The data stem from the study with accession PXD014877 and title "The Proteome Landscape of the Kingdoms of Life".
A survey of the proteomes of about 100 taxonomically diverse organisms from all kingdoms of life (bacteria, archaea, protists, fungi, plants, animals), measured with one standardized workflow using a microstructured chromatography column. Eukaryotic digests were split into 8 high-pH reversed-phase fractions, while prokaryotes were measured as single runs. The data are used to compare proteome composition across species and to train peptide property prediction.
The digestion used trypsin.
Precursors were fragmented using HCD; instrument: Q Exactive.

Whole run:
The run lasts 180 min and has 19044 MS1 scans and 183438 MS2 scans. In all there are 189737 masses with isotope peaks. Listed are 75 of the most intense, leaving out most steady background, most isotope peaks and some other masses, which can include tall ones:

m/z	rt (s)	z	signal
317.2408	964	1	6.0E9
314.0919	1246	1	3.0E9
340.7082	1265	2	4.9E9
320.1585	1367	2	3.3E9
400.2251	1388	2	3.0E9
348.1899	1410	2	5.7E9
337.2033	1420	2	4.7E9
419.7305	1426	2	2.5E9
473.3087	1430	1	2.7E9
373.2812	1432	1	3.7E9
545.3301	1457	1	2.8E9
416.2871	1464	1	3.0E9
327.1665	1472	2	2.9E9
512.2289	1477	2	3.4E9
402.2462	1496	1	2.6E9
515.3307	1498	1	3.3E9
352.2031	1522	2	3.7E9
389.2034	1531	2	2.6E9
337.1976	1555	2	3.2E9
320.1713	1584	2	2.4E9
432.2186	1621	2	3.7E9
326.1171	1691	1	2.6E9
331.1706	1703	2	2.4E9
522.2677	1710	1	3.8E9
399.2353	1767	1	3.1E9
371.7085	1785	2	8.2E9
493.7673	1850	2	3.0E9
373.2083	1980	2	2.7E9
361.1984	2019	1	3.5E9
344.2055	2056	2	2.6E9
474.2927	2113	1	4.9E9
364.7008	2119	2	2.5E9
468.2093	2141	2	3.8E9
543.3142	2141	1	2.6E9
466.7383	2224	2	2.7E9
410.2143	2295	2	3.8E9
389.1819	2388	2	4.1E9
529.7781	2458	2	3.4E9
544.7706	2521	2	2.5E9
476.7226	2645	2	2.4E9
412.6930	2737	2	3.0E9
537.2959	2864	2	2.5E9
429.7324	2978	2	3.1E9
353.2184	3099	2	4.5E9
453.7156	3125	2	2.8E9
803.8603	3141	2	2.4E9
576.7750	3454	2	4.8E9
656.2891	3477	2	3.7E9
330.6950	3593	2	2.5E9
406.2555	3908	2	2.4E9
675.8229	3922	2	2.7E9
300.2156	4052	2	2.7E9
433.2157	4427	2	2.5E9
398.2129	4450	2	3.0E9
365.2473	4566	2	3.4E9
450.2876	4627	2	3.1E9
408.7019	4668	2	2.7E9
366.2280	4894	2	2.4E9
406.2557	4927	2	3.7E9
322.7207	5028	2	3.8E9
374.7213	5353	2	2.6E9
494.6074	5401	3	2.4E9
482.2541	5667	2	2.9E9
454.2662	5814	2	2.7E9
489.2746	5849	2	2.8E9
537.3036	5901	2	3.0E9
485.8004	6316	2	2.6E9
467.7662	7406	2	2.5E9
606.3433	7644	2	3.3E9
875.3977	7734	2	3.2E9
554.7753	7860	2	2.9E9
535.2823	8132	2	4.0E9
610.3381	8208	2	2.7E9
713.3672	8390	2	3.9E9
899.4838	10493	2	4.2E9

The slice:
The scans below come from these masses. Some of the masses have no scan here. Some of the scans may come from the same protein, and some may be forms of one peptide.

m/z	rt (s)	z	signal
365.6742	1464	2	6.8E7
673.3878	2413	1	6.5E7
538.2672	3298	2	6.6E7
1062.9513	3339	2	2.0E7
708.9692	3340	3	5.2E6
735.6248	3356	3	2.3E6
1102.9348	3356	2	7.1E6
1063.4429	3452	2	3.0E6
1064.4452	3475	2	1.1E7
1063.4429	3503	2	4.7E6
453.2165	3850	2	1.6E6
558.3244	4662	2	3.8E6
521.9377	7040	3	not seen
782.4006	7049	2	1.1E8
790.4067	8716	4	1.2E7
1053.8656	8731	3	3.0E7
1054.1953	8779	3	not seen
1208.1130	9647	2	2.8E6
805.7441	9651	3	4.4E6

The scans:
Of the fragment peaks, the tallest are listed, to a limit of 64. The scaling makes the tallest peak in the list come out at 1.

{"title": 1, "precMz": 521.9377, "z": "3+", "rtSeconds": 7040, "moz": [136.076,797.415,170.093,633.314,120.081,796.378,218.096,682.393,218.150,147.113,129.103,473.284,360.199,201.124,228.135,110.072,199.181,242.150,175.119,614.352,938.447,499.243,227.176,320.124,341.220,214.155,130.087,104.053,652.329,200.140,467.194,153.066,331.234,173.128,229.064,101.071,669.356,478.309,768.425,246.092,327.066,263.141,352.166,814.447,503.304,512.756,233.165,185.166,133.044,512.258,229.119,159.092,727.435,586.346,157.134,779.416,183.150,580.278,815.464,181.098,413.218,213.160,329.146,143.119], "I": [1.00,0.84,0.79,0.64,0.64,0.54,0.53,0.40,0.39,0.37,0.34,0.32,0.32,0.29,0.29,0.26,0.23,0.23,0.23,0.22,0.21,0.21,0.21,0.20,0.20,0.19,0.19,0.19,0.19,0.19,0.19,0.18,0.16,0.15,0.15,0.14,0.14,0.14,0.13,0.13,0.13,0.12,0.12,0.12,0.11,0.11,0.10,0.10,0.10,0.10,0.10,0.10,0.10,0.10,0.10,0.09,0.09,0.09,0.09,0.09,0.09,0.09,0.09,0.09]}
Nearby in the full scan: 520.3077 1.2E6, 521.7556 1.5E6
Fragment matches: y1 +R 175.119, y3 +GQ 360.199, y4 +I 473.284, y5 +C[Carbamidomethyl] 633.314, y6 +Y 796.378, b2 +VQ 228.135, b3 +L 341.220, b6 +VDN 669.356, b7 +V 768.425, b6-NH3 652.329, a2 200.140, internal VDN 329.146, immonium Q 101.071, immonium C(cam) 133.044, immonium Y 136.076
Candidates, best first:
- VQLVDNVYC[Carbamidomethyl]IGQR, probability 0.99

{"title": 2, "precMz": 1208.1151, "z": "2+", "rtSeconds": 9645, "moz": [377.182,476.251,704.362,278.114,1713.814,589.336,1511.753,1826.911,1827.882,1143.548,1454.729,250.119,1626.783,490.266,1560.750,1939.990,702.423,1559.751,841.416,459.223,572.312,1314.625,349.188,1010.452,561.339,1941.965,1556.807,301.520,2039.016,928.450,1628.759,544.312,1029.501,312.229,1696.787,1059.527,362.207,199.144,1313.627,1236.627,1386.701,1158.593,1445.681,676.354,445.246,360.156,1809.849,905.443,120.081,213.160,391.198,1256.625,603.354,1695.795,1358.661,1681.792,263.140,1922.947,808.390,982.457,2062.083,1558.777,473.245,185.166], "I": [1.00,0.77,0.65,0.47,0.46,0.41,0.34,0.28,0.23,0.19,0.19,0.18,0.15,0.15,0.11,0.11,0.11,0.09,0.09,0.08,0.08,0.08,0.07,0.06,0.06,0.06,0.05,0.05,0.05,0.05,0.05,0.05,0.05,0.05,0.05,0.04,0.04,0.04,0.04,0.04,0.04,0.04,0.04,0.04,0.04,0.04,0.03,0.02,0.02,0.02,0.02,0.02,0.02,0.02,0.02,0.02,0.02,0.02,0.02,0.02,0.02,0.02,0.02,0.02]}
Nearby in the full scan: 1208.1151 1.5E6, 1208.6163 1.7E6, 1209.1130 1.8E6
Fragment matches: y6 704.362, y7 +H 841.416, y8 +S 928.450, y9 +T 1029.501, y10 +N 1143.548, y11 +I 1256.625, y13 +PT 1454.729, y14 +G 1511.753, y15 +D 1626.783, y16 +S 1713.814, y17 +I 1826.911, y18 +I 1939.990, y19 +V 2039.016, b2 +NY 278.114, b3 +V 377.182, b4 +V 476.251, b5 +I 589.336, b6 +I 702.423, y16-H2O 1695.795, y16-NH3 1696.787, y17-NH3 1809.849, y17-NH3++ 905.443, y18-NH3 1922.947, b3-NH3 360.156, b4-NH3 459.223, b5-NH3 572.312, b15-H2O 1556.807, a2 250.119, a3 349.188, a5 561.339, internal VI-CO 185.166, internal VV 199.144, internal VI 213.160, internal YV 263.140, internal VVI 312.229, internal YVV 362.207
Candidates, best first:
- NYVVIISDGPTINTSHPPQISY, probability 0.99

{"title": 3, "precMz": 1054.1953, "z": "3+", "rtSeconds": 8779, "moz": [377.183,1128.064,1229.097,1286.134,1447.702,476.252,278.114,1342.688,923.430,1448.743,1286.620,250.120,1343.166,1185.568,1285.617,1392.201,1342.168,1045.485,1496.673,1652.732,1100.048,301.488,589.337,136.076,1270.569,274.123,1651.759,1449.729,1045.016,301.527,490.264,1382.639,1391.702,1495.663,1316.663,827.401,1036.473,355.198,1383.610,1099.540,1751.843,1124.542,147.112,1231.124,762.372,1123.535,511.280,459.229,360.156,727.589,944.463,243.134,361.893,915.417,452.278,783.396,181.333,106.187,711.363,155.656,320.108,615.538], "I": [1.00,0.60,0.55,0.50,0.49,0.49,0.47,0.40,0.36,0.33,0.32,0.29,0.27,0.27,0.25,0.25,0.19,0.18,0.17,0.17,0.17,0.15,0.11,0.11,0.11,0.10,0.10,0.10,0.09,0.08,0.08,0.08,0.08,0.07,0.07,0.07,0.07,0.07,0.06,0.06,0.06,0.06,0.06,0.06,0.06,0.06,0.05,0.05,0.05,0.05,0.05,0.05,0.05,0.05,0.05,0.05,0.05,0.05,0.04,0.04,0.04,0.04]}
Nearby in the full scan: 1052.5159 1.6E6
Fragment matches: y8 762.372, y14 1447.702, y21++ 1099.540, y22++ +G 1128.064, y23++ +D 1185.568, y24++ +S 1229.097, y25++ +I 1285.617, y26++ +I 1342.168, y27++ +V 1391.702, b2 +NY 278.114, b3 +V 377.183, b4 +V 476.252, b5 +I 589.337, y16-H2O++ 827.401, b3-NH3 360.156, b4-NH3 459.229, b9-NH3 944.463, a2 250.120, immonium Y 136.076, y21++ 13C 1100.048, y27++ 13C 1392.201
Candidates, best first:
- NYVVIISDGPTINTSHPPQISYTGPSSTGR as its M+2 isotope, probability 0.90

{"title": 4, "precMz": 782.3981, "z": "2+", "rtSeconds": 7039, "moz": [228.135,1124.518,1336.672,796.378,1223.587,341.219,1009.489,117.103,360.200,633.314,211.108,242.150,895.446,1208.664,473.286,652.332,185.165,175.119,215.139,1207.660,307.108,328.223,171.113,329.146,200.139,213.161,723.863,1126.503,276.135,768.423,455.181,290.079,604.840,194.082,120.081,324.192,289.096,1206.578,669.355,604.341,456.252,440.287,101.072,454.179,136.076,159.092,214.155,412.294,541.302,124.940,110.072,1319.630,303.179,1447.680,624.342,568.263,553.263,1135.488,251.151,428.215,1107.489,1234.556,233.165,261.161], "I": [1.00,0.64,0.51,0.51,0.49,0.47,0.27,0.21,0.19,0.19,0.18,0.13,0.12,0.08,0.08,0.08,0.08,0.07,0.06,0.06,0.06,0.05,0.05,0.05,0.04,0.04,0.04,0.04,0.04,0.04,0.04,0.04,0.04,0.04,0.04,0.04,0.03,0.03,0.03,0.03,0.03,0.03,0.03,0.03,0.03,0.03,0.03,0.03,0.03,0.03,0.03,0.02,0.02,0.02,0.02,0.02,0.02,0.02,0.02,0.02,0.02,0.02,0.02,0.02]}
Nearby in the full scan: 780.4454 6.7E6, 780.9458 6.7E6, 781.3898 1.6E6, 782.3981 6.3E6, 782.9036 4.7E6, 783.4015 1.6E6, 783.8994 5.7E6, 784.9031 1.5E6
The same neutral mass as scan 1, in a different charge state and at about the same time. Shared peaks include scan 1's b3, b6, b7, y1, y3, y4, y5 and y6.
Fragment matches: y1 +R 175.119, y2 +Q 303.179, y3 +G 360.200, y4 +I 473.286, y5 +C[Carbamidomethyl] 633.314, y6 +Y 796.378, y7 +V 895.446, y8 +N 1009.489, y9 +D 1124.518, y10 +V 1223.587, y11 +L 1336.672, b2 +VQ 228.135, b3 +L 341.219, b4 +V 440.287, b6 +DN 669.355, b7 +V 768.423, y9-NH3 1107.489, y12-H2O++ 723.863, b2-NH3 211.108, b3-NH3 324.192, b6-NH3 652.332, a2 200.139, a4 412.294, internal IG 171.113, internal LV-CO 185.165, internal LV 213.161, internal QL-CO 214.155, internal QL 242.150, internal VDN 329.146, internal VDNV 428.215, immonium Q 101.072, immonium Y 136.076
Candidates, best first:
- VQLVDNVYC[Carbamidomethyl]IGQR, probability 0.99

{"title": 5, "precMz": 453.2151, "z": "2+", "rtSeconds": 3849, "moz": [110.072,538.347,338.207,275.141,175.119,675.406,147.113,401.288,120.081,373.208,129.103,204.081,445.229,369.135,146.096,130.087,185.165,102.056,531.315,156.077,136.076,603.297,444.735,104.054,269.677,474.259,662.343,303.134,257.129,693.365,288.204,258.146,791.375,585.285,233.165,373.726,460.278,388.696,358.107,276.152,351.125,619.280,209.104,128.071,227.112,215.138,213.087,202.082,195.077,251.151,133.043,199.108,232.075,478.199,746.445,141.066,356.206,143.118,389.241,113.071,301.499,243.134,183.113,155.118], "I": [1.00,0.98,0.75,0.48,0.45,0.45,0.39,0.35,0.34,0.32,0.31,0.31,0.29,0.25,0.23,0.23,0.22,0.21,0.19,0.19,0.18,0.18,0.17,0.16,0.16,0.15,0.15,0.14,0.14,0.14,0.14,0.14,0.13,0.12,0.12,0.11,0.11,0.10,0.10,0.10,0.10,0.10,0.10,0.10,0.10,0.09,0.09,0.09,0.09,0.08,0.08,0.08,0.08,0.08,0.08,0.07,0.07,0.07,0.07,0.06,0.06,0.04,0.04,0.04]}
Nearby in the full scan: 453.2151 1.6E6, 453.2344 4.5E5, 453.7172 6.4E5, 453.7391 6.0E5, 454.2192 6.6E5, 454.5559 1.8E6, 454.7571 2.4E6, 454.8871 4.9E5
Fragment matches: no ion series assigned
Candidates, best first: no peptide assigned

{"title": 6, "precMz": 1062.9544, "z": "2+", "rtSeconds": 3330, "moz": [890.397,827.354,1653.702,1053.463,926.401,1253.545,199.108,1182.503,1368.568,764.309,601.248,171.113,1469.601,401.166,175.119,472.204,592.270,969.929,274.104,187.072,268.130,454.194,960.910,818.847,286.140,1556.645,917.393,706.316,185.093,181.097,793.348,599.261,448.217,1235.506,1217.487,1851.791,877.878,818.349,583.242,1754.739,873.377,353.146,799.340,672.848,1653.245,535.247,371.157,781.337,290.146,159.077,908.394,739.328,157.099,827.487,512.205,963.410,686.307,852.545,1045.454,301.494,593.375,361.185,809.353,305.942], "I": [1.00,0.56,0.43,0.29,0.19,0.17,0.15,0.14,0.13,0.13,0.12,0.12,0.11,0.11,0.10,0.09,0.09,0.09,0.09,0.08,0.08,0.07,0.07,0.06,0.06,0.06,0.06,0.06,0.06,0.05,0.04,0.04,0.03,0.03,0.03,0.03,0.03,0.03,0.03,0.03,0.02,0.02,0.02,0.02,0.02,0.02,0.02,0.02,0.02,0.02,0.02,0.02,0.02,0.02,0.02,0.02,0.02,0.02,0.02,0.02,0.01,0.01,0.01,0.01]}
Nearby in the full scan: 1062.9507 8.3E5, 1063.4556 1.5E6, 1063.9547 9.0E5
Fragment matches: y1 +R 175.119, y2 +D 290.146, y3 +A 361.185, y4 +S 448.217, y5 +S 535.247, y6 +G 592.270, y7 +N 706.316, y8 +S 793.348, y9 +P 890.397, y10 +Y 1053.463, y11 +E 1182.503, y12 +A 1253.545, y13 +D 1368.568, y14 +T 1469.601, y15 +S 1556.645, y16 +P 1653.702, y16++ 827.354, y17 +T 1754.739, y17++ 877.878, y18 +P 1851.791, y18++ 926.401, y19++ +S 969.929, b2 +DA 187.072, b3 +S 274.104, b4 +P 371.157, b5 +T 472.204, b12 1235.506, y9-NH3 873.377, y11-NH3++ 583.242, y16-H2O++ 818.349, y16-NH3++ 818.847, y18-H2O++ 917.393, y19-H2O++ 960.910, b4-H2O 353.146, b5-H2O 454.194, b8-H2O 739.328, b12-H2O 1217.487, a2 159.077, internal SP-CO 157.099, internal PT-CO 171.113, internal PT-H2O 181.097, internal SP 185.093, internal PT 199.108, internal SPT-H2O 268.130, internal SPT 286.140, internal PSTD 401.166, internal PSTDAE 601.248
Candidates, best first:
- DASPTPSTDAEYPSNGSSADR, probability 0.99

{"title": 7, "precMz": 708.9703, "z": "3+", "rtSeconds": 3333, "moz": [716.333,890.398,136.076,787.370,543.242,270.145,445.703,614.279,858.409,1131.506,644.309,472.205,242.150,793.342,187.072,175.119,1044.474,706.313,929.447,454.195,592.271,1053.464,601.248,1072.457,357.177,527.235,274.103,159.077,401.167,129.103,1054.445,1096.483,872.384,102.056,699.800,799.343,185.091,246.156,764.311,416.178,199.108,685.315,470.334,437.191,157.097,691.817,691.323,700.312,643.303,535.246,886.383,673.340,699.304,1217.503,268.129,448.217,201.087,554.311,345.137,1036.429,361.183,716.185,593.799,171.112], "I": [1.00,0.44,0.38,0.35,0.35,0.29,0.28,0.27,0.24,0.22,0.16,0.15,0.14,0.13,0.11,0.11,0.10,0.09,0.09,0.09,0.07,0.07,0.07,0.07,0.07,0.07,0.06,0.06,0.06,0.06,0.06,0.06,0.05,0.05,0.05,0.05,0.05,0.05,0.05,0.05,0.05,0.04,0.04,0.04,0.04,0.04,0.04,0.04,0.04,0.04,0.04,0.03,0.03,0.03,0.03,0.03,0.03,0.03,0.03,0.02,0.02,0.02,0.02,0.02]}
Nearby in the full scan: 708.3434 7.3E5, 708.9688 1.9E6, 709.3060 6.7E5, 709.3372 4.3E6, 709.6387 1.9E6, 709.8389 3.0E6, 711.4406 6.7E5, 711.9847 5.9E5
The same neutral mass as scan 6, in a different charge state and at about the same time. Recurring here: scan 6's y3, y4, y5, y6, y7, y8, y9 and y10.
Fragment matches: y1 +R 175.119, y3 +AD 361.183, y4 +S 448.217, y5 +S 535.246, y5++ 268.129, y6 +G 592.271, y7 +N 706.313, y8 +S 793.342, y9 +P 890.398, y9++ 445.703, y10 +Y 1053.464, y10++ 527.235, b2 +DA 187.072, b3 +S 274.103, b5 +PT 472.205, b11 1072.457, y9-H2O 872.384, y9-NH3++ 437.191, y10-NH3 1036.429, b5-H2O 454.195, b11-H2O 1054.445, b12-H2O 1217.503, a2 159.077, internal ASPT 357.177, internal PSTD 401.167, internal PSTDAE 601.248, immonium E 102.056, immonium Y 136.076
Candidates, best first:
- DASPTPSTDAEYPSNGSSADR, probability 0.99

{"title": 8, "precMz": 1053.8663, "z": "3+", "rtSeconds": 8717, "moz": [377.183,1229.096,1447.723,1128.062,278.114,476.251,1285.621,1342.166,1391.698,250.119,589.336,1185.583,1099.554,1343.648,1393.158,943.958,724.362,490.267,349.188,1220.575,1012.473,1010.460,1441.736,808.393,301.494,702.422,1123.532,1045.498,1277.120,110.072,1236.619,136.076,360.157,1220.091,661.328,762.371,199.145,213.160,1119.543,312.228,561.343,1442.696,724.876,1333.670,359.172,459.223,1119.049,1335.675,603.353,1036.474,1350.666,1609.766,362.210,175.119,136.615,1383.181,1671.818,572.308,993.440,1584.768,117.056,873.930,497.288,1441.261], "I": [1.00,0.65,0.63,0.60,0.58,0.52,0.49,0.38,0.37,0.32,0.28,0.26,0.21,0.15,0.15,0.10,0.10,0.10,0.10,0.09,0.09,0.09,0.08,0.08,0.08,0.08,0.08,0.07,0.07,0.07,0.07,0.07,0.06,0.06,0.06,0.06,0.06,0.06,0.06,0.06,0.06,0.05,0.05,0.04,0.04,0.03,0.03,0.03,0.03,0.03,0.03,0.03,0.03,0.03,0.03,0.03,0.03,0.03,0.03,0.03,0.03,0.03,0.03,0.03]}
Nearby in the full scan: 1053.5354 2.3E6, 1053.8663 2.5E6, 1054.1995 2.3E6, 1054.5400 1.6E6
Fragment matches: y1 +R 175.119, y7 661.328, y8 +T 762.371, y10 +SY 1012.473, y13 +PQI 1350.666, y14 +P 1447.723, y14++ 724.362, y15 +H 1584.768, y16 +S 1671.818, y18++ +NT 943.958, y21++ +PTI 1099.554, y22++ +G 1128.062, y23++ +D 1185.583, y24++ +S 1229.096, y25++ +I 1285.621, y26++ +I 1342.166, y27++ +V 1391.698, y28++ +V 1441.261, b2 +NY 278.114, b3 +V 377.183, b4 +V 476.251, b5 +I 589.336, b6 +I 702.422, y22-H2O++ 1119.049, y22-NH3++ 1119.543, y24-H2O++ 1220.091, y24-NH3++ 1220.575, y25-NH3++ 1277.120, y26-NH3++ 1333.670, y27-NH3++ 1383.181, b3-H2O 359.172, b3-NH3 360.157, b4-NH3 459.223, b5-NH3 572.308, a2 250.119, a3 349.188, a5 561.343, internal VV 199.145, internal VI 213.160, internal VVI 312.228, internal YVV 362.210, immonium H 110.072, immonium Y 136.076
Candidates, best first:
- NYVVIISDGPTINTSHPPQISYTGPSSTGR as its M+1 isotope, probability 0.99

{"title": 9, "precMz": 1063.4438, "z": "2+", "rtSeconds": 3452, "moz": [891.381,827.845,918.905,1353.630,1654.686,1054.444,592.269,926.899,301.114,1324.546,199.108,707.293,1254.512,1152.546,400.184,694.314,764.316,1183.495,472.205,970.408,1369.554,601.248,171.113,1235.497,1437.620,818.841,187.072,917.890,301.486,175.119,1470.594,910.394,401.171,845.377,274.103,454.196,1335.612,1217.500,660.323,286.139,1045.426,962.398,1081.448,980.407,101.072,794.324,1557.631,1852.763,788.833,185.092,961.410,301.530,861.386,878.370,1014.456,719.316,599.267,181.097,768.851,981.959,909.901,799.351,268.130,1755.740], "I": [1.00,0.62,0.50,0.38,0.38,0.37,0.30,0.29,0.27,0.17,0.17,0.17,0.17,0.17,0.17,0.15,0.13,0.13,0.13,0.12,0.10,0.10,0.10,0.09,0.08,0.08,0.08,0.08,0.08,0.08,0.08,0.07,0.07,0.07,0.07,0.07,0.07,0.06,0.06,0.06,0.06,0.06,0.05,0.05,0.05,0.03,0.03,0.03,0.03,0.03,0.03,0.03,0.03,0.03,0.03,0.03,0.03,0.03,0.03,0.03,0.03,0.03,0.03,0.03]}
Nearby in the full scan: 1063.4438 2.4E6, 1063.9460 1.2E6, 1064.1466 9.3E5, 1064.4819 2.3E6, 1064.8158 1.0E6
Relative to scan 6, this peptide measures about 0.98 Da heavier. Recurring here: scan 6's b2, b3, b5, b12, y1 and y6. Moved by the same mass: scan 6's y7 to 707.293, y8 to 794.324, y9 to 891.381, y10 to 1054.444, y11 to 1183.495.
Fragment matches: y1 +R 175.119, y6 592.269, y7 +N[Deamidated] 707.293, y8 +S 794.324, y9 +P 891.381, y10 +Y 1054.444, y11 +E 1183.495, y12 +A 1254.512, y13 +D 1369.554, y14 +T 1470.594, y15 +S 1557.631, y16 +P 1654.686, y16++ 827.845, y17 +T 1755.740, y17++ 878.370, y18 +P 1852.763, y18++ 926.899, y19++ +S 970.408, b2 +DA 187.072, b3 +S 274.103, b5 +PT 472.205, b12 1235.497, y16-H2O++ 818.841, y18-H2O++ 917.890, y19-H2O++ 961.410, b5-H2O 454.196, b12-H2O 1217.500, internal PT-CO 171.113, internal PT-H2O 181.097, internal SP 185.092, internal PT 199.108, internal SPT-H2O 268.130, internal SPT 286.139, internal PTPSTD 599.267, internal PSTDAE 601.248
Candidates, best first:
- DASPTPSTDAEYPSN[Deamidated]GSSADR, probability 0.99

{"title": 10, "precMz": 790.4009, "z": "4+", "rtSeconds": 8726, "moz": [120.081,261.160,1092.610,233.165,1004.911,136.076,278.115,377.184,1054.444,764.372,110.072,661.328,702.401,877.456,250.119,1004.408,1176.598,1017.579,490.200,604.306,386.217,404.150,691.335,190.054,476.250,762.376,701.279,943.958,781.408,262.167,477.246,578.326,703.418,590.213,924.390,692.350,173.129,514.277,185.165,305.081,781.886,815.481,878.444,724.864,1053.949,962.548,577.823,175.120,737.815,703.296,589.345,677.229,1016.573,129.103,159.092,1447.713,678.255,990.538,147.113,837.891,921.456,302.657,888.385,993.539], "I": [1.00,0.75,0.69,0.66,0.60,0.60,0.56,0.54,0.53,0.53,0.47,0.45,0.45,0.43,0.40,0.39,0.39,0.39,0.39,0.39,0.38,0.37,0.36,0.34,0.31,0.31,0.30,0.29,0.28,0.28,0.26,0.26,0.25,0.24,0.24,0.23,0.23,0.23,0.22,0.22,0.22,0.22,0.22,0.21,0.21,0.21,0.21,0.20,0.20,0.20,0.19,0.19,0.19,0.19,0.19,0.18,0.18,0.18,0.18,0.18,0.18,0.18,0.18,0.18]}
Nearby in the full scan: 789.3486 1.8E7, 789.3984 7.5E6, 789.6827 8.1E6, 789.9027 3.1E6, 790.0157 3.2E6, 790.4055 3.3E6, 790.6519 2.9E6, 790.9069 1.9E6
Relative to scan 2, the neutral mass is about 743.36 Da heavier. Recurring here: scan 2's b2, b3 and b4. Moved by the same mass: scan 2's y6 to 1447.713 (y14 here).
Fragment matches: y1 +R 175.120, y6 604.306, y6++ 302.657, y7 +G 661.328, y8 +T 762.376, y14 1447.713, y18++ 943.958, b2 +NY 278.115, b3 +V 377.184, b4 +V 476.250, a2 250.119, immonium H 110.072, immonium Y 136.076
Candidates, best first:
- NYVVIISDGPTINTSHPPQISYTGPSSTGR, probability 0.90

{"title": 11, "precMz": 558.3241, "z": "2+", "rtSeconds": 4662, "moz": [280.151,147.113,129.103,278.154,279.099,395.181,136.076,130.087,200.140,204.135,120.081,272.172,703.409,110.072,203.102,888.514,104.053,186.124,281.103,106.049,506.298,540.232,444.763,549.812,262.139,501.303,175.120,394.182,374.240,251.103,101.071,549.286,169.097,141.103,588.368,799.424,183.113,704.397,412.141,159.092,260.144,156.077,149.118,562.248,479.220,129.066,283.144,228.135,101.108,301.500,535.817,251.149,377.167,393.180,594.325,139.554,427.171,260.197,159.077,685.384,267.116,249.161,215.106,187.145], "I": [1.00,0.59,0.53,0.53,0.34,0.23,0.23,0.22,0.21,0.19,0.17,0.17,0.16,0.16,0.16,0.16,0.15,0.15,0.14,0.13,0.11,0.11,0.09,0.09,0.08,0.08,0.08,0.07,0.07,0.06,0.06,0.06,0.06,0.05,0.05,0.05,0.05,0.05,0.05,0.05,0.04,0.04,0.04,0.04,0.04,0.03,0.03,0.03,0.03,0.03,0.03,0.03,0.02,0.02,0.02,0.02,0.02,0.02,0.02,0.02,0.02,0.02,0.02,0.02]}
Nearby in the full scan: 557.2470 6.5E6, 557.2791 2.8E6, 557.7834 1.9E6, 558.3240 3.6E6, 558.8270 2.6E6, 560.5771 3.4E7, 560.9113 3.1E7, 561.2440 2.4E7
Fragment matches: y1 +K 147.113, y2 +G 204.135, y4 +GL 374.240, y6 +TL 588.368, y8 +K[Carbamidomethyl]D 888.514, y8++ 444.763, y9++ +L 501.303, b2 +NL 228.135, b7 799.424, y1-H2O 129.103, y1-NH3 130.087, y2-H2O 186.124, y7-H2O 685.384, a2 200.140, p-NH3++ 549.812, immonium K 101.108
Candidates, best first:
- NLK[Carbamidomethyl]DTLGLGK, probability 0.75
- something unlisted, probability 0.25

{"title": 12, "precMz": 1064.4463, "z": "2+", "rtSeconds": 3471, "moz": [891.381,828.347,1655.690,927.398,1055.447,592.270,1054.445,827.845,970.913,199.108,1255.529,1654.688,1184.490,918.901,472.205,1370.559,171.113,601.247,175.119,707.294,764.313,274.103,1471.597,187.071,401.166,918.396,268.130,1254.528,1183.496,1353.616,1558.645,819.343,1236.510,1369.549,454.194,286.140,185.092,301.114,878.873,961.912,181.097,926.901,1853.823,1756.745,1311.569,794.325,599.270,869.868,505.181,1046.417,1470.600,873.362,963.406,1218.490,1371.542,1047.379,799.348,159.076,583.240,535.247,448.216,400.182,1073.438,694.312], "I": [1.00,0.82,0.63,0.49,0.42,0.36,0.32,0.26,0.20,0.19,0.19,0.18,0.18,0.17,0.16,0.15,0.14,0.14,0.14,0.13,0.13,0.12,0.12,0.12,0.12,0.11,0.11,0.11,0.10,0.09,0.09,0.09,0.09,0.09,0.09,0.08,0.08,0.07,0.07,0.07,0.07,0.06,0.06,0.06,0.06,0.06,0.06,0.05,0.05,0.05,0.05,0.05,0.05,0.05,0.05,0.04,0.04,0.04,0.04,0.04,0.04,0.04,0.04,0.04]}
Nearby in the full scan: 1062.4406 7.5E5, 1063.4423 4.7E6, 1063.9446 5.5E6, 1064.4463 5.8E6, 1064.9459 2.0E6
Fragment matches: y1 +R 175.119, y4 +SAD 448.216, y5 +S 535.247, y6 +G 592.270, y7 +N[Deamidated] 707.294, y8 +S 794.325, y9 +P 891.381, y10 +Y 1054.445, y11 +E 1183.496, y12 +A 1254.528, y13 +D 1369.549, y14 +T 1470.600, y16 +PS 1654.688, y16++ 827.845, y18++ +PT 926.901, b2 +DA 187.071, b3 +S 274.103, b5 +PT 472.205, y9-H2O 873.362, y11-H2O++ 583.240, y12-H2O 1236.510, b5-H2O 454.194, a2 159.076, internal PT-CO 171.113, internal PT-H2O 181.097, internal SP 185.092, internal PT 199.108, internal SPT-H2O 268.130, internal SPT 286.140, internal PSTD 401.166, internal PTPSTD 599.270, internal PSTDAE 601.247, y16++ 13C 828.347, y18++ 13C 927.398, y10 13C 1055.447, y11 13C 1184.490, y12 13C 1255.529, y13 13C 1370.559, y14 13C 1471.597, y16 13C 1655.690
Candidates, best first:
- DASPTPSTDAEYPSN[Deamidated]GSSADR as its M+2 isotope, probability 0.80
- something unlisted, probability 0.20

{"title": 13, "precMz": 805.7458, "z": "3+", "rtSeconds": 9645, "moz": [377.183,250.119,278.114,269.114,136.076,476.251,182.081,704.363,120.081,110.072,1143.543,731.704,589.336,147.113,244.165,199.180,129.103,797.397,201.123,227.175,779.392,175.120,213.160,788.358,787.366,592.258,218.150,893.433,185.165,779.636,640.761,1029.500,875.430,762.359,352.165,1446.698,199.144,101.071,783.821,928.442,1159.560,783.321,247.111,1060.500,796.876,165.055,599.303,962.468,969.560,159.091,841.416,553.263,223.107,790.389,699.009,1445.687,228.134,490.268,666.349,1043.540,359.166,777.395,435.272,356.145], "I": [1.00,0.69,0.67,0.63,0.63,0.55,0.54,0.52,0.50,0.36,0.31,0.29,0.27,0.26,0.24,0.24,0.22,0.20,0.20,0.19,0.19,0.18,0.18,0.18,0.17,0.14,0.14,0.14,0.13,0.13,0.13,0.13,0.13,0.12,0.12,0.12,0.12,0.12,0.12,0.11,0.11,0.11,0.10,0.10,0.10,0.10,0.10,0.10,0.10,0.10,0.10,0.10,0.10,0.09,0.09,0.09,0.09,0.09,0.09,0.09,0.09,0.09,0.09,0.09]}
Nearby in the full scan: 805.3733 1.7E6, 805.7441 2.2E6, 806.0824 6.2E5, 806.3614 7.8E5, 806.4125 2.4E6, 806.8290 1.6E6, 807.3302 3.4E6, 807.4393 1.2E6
Same neutral mass as scan 2, in a different charge state and at about the same time. Shared peaks include that scan's b2, b3, b4, b5, y6, y7, y9 and y10.
Fragment matches: y1 +Y 182.081, y2 +S 269.114, y6 704.363, y7 +H 841.416, y9 +TS 1029.500, y10 +N 1143.543, b2 +NY 278.114, b3 +V 377.183, b4 +V 476.251, b5 +I 589.336, a2 250.119, internal VI-CO 185.165, internal VV 199.144, internal II-CO 199.180, internal IS 201.123, internal VI 213.160, internal II 227.175, internal IN 228.134, immonium Q 101.071, immonium H 110.072, immonium Y 136.076
Candidates, best first:
- NYVVIISDGPTINTSHPPQISY, probability 0.99

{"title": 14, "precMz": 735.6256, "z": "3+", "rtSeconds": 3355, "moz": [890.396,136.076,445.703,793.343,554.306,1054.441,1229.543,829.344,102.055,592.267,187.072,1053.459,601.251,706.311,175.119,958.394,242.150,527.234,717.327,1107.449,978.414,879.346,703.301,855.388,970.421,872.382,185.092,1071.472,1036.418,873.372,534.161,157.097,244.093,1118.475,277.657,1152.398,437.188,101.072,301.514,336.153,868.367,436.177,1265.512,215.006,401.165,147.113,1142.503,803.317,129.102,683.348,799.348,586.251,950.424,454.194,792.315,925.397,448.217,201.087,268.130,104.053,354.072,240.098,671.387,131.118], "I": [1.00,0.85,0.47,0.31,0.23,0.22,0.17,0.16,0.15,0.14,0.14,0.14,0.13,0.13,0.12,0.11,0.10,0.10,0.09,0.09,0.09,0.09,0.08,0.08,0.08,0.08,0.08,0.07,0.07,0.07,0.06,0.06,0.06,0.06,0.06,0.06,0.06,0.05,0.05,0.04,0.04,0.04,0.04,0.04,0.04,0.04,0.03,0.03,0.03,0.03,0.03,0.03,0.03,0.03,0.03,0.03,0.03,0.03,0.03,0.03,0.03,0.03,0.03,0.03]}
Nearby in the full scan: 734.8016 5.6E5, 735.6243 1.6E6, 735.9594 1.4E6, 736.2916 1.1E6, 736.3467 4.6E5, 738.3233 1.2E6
Relative to scan 6, the neutral mass is about 79.96 Da heavier. Shared peaks include that scan's b2, y1, y4, y6, y7, y8, y9 and y10. Moved by the same mass: that scan's b3 to 354.072.
Fragment matches: y1 +R 175.119, y4 +SAD 448.217, y5++ +S 268.130, y6 +G 592.267, y7 +N 706.311, y8 +S 793.343, y9 +P 890.396, y9++ 445.703, y10 +Y 1053.459, y10++ 527.234, b2 +DA 187.072, b3 +S[Phospho] 354.072, b11 1152.398, y9-H2O 872.382, y9-NH3 873.372, y9-NH3++ 437.188, b5-H3PO4 454.194, b5-H2O 534.161, b10-H3PO4 925.397, b11-H3PO4 1054.441, internal PS-CO 157.097, internal PS 185.092, internal AE 201.087, internal PSTD 401.165, immonium E 102.055, immonium Y 136.076
Candidates, best first:
- DAS[Phospho]PTPSTDAEYPSNGSSADR, probability 0.90

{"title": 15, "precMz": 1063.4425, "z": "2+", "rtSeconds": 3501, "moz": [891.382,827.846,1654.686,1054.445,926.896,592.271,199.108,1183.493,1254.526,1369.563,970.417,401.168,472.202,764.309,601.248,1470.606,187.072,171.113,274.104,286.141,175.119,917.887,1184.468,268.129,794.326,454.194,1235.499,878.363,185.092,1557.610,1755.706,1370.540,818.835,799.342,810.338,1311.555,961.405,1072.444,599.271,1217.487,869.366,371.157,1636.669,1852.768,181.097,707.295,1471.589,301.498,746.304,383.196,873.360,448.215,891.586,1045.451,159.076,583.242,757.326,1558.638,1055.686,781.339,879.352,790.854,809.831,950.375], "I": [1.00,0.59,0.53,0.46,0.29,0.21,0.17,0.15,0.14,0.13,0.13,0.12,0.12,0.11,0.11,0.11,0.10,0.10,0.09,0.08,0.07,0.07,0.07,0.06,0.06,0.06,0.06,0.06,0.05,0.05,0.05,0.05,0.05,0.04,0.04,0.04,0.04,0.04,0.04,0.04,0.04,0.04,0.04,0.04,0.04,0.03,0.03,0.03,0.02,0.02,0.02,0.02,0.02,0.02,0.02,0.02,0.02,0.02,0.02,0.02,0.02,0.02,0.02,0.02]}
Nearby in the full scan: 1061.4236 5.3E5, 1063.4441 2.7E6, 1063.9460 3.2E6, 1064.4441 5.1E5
Same precursor as scan 9. Recurring here: that scan's y15, y16, y16++, y17, y17++, y18, y18++ and y19++.
Fragment matches: y1 +R 175.119, y4 +SAD 448.215, y6 +GS 592.271, y7 +N[Deamidated] 707.295, y8 +S 794.326, y9 +P 891.382, y10 +Y 1054.445, y11 +E 1183.493, y12 +A 1254.526, y13 +D 1369.563, y14 +T 1470.606, y15 +S 1557.610, y16 +P 1654.686, y16++ 827.846, y17 +T 1755.706, y17++ 878.363, y18 +P 1852.768, y18++ 926.896, y19++ +S 970.417, b2 +DA 187.072, b3 +S 274.104, b4 +P 371.157, b5 +T 472.202, b8 +PST 757.326, b11 +DAE 1072.444, b12 +Y 1235.499, y9-H2O 873.360, y11-H2O++ 583.242, y16-H2O 1636.669, y16-H2O++ 818.835, y17-H2O++ 869.366, y18-H2O++ 917.887, y19-H2O++ 961.405, b5-H2O 454.194, b12-H2O 1217.487, a2 159.076, internal PT-CO 171.113, internal PT-H2O 181.097, internal SP 185.092, internal PT 199.108, internal SPT-H2O 268.129, internal SPT 286.141, internal PSTD 401.168, internal PTPSTD 599.271, internal PSTDAE 601.248
Candidates, best first:
- DASPTPSTDAEYPSN[Deamidated]GSSADR, probability 0.99

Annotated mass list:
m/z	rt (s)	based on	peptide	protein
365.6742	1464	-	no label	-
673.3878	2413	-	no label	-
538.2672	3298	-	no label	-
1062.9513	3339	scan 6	DASPTPSTDAEYPSNGSSADR	NCK1
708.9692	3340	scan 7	DASPTPSTDAEYPSNGSSADR	NCK1
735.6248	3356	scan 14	DAS[Phospho]PTPSTDAEYPSNGSSADR	NCK1
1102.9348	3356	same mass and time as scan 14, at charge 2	DAS[Phospho]PTPSTDAEYPSNGSSADR	NCK1
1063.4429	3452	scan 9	DASPTPSTDAEYPSN[Deamidated]GSSADR	NCK1
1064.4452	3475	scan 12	DASPTPSTDAEYPSN[Deamidated]GSSADR as its M+2 isotope (uncertain)	NCK1, if the peptide is right
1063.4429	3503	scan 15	DASPTPSTDAEYPSN[Deamidated]GSSADR	NCK1
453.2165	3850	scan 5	no label	-
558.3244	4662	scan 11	NLK[Carbamidomethyl]DTLGLGK (uncertain)	NCK1 (or a close relative), if the peptide is right
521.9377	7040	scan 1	VQLVDNVYC[Carbamidomethyl]IGQR	NCK1
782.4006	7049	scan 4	VQLVDNVYC[Carbamidomethyl]IGQR	NCK1
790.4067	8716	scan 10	NYVVIISDGPTINTSHPPQISYTGPSSTGR	NCK1
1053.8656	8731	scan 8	NYVVIISDGPTINTSHPPQISYTGPSSTGR as its M+1 isotope	NCK1
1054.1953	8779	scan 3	NYVVIISDGPTINTSHPPQISYTGPSSTGR as its M+2 isotope	NCK1
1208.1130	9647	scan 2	NYVVIISDGPTINTSHPPQISY	NCK1
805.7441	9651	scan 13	NYVVIISDGPTINTSHPPQISY	NCK1

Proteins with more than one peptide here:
- Scans 1, 2, 3, 4, 6, 7, 8, 9, 10, 13, 14 and 15: 4 peptides of Cytoplasmic protein (NCK1, F1P4Q4). These scans cover residues 88-108, 250-279 and 335-347 of its 380 residues. Scans 11 and 12 may belong here too.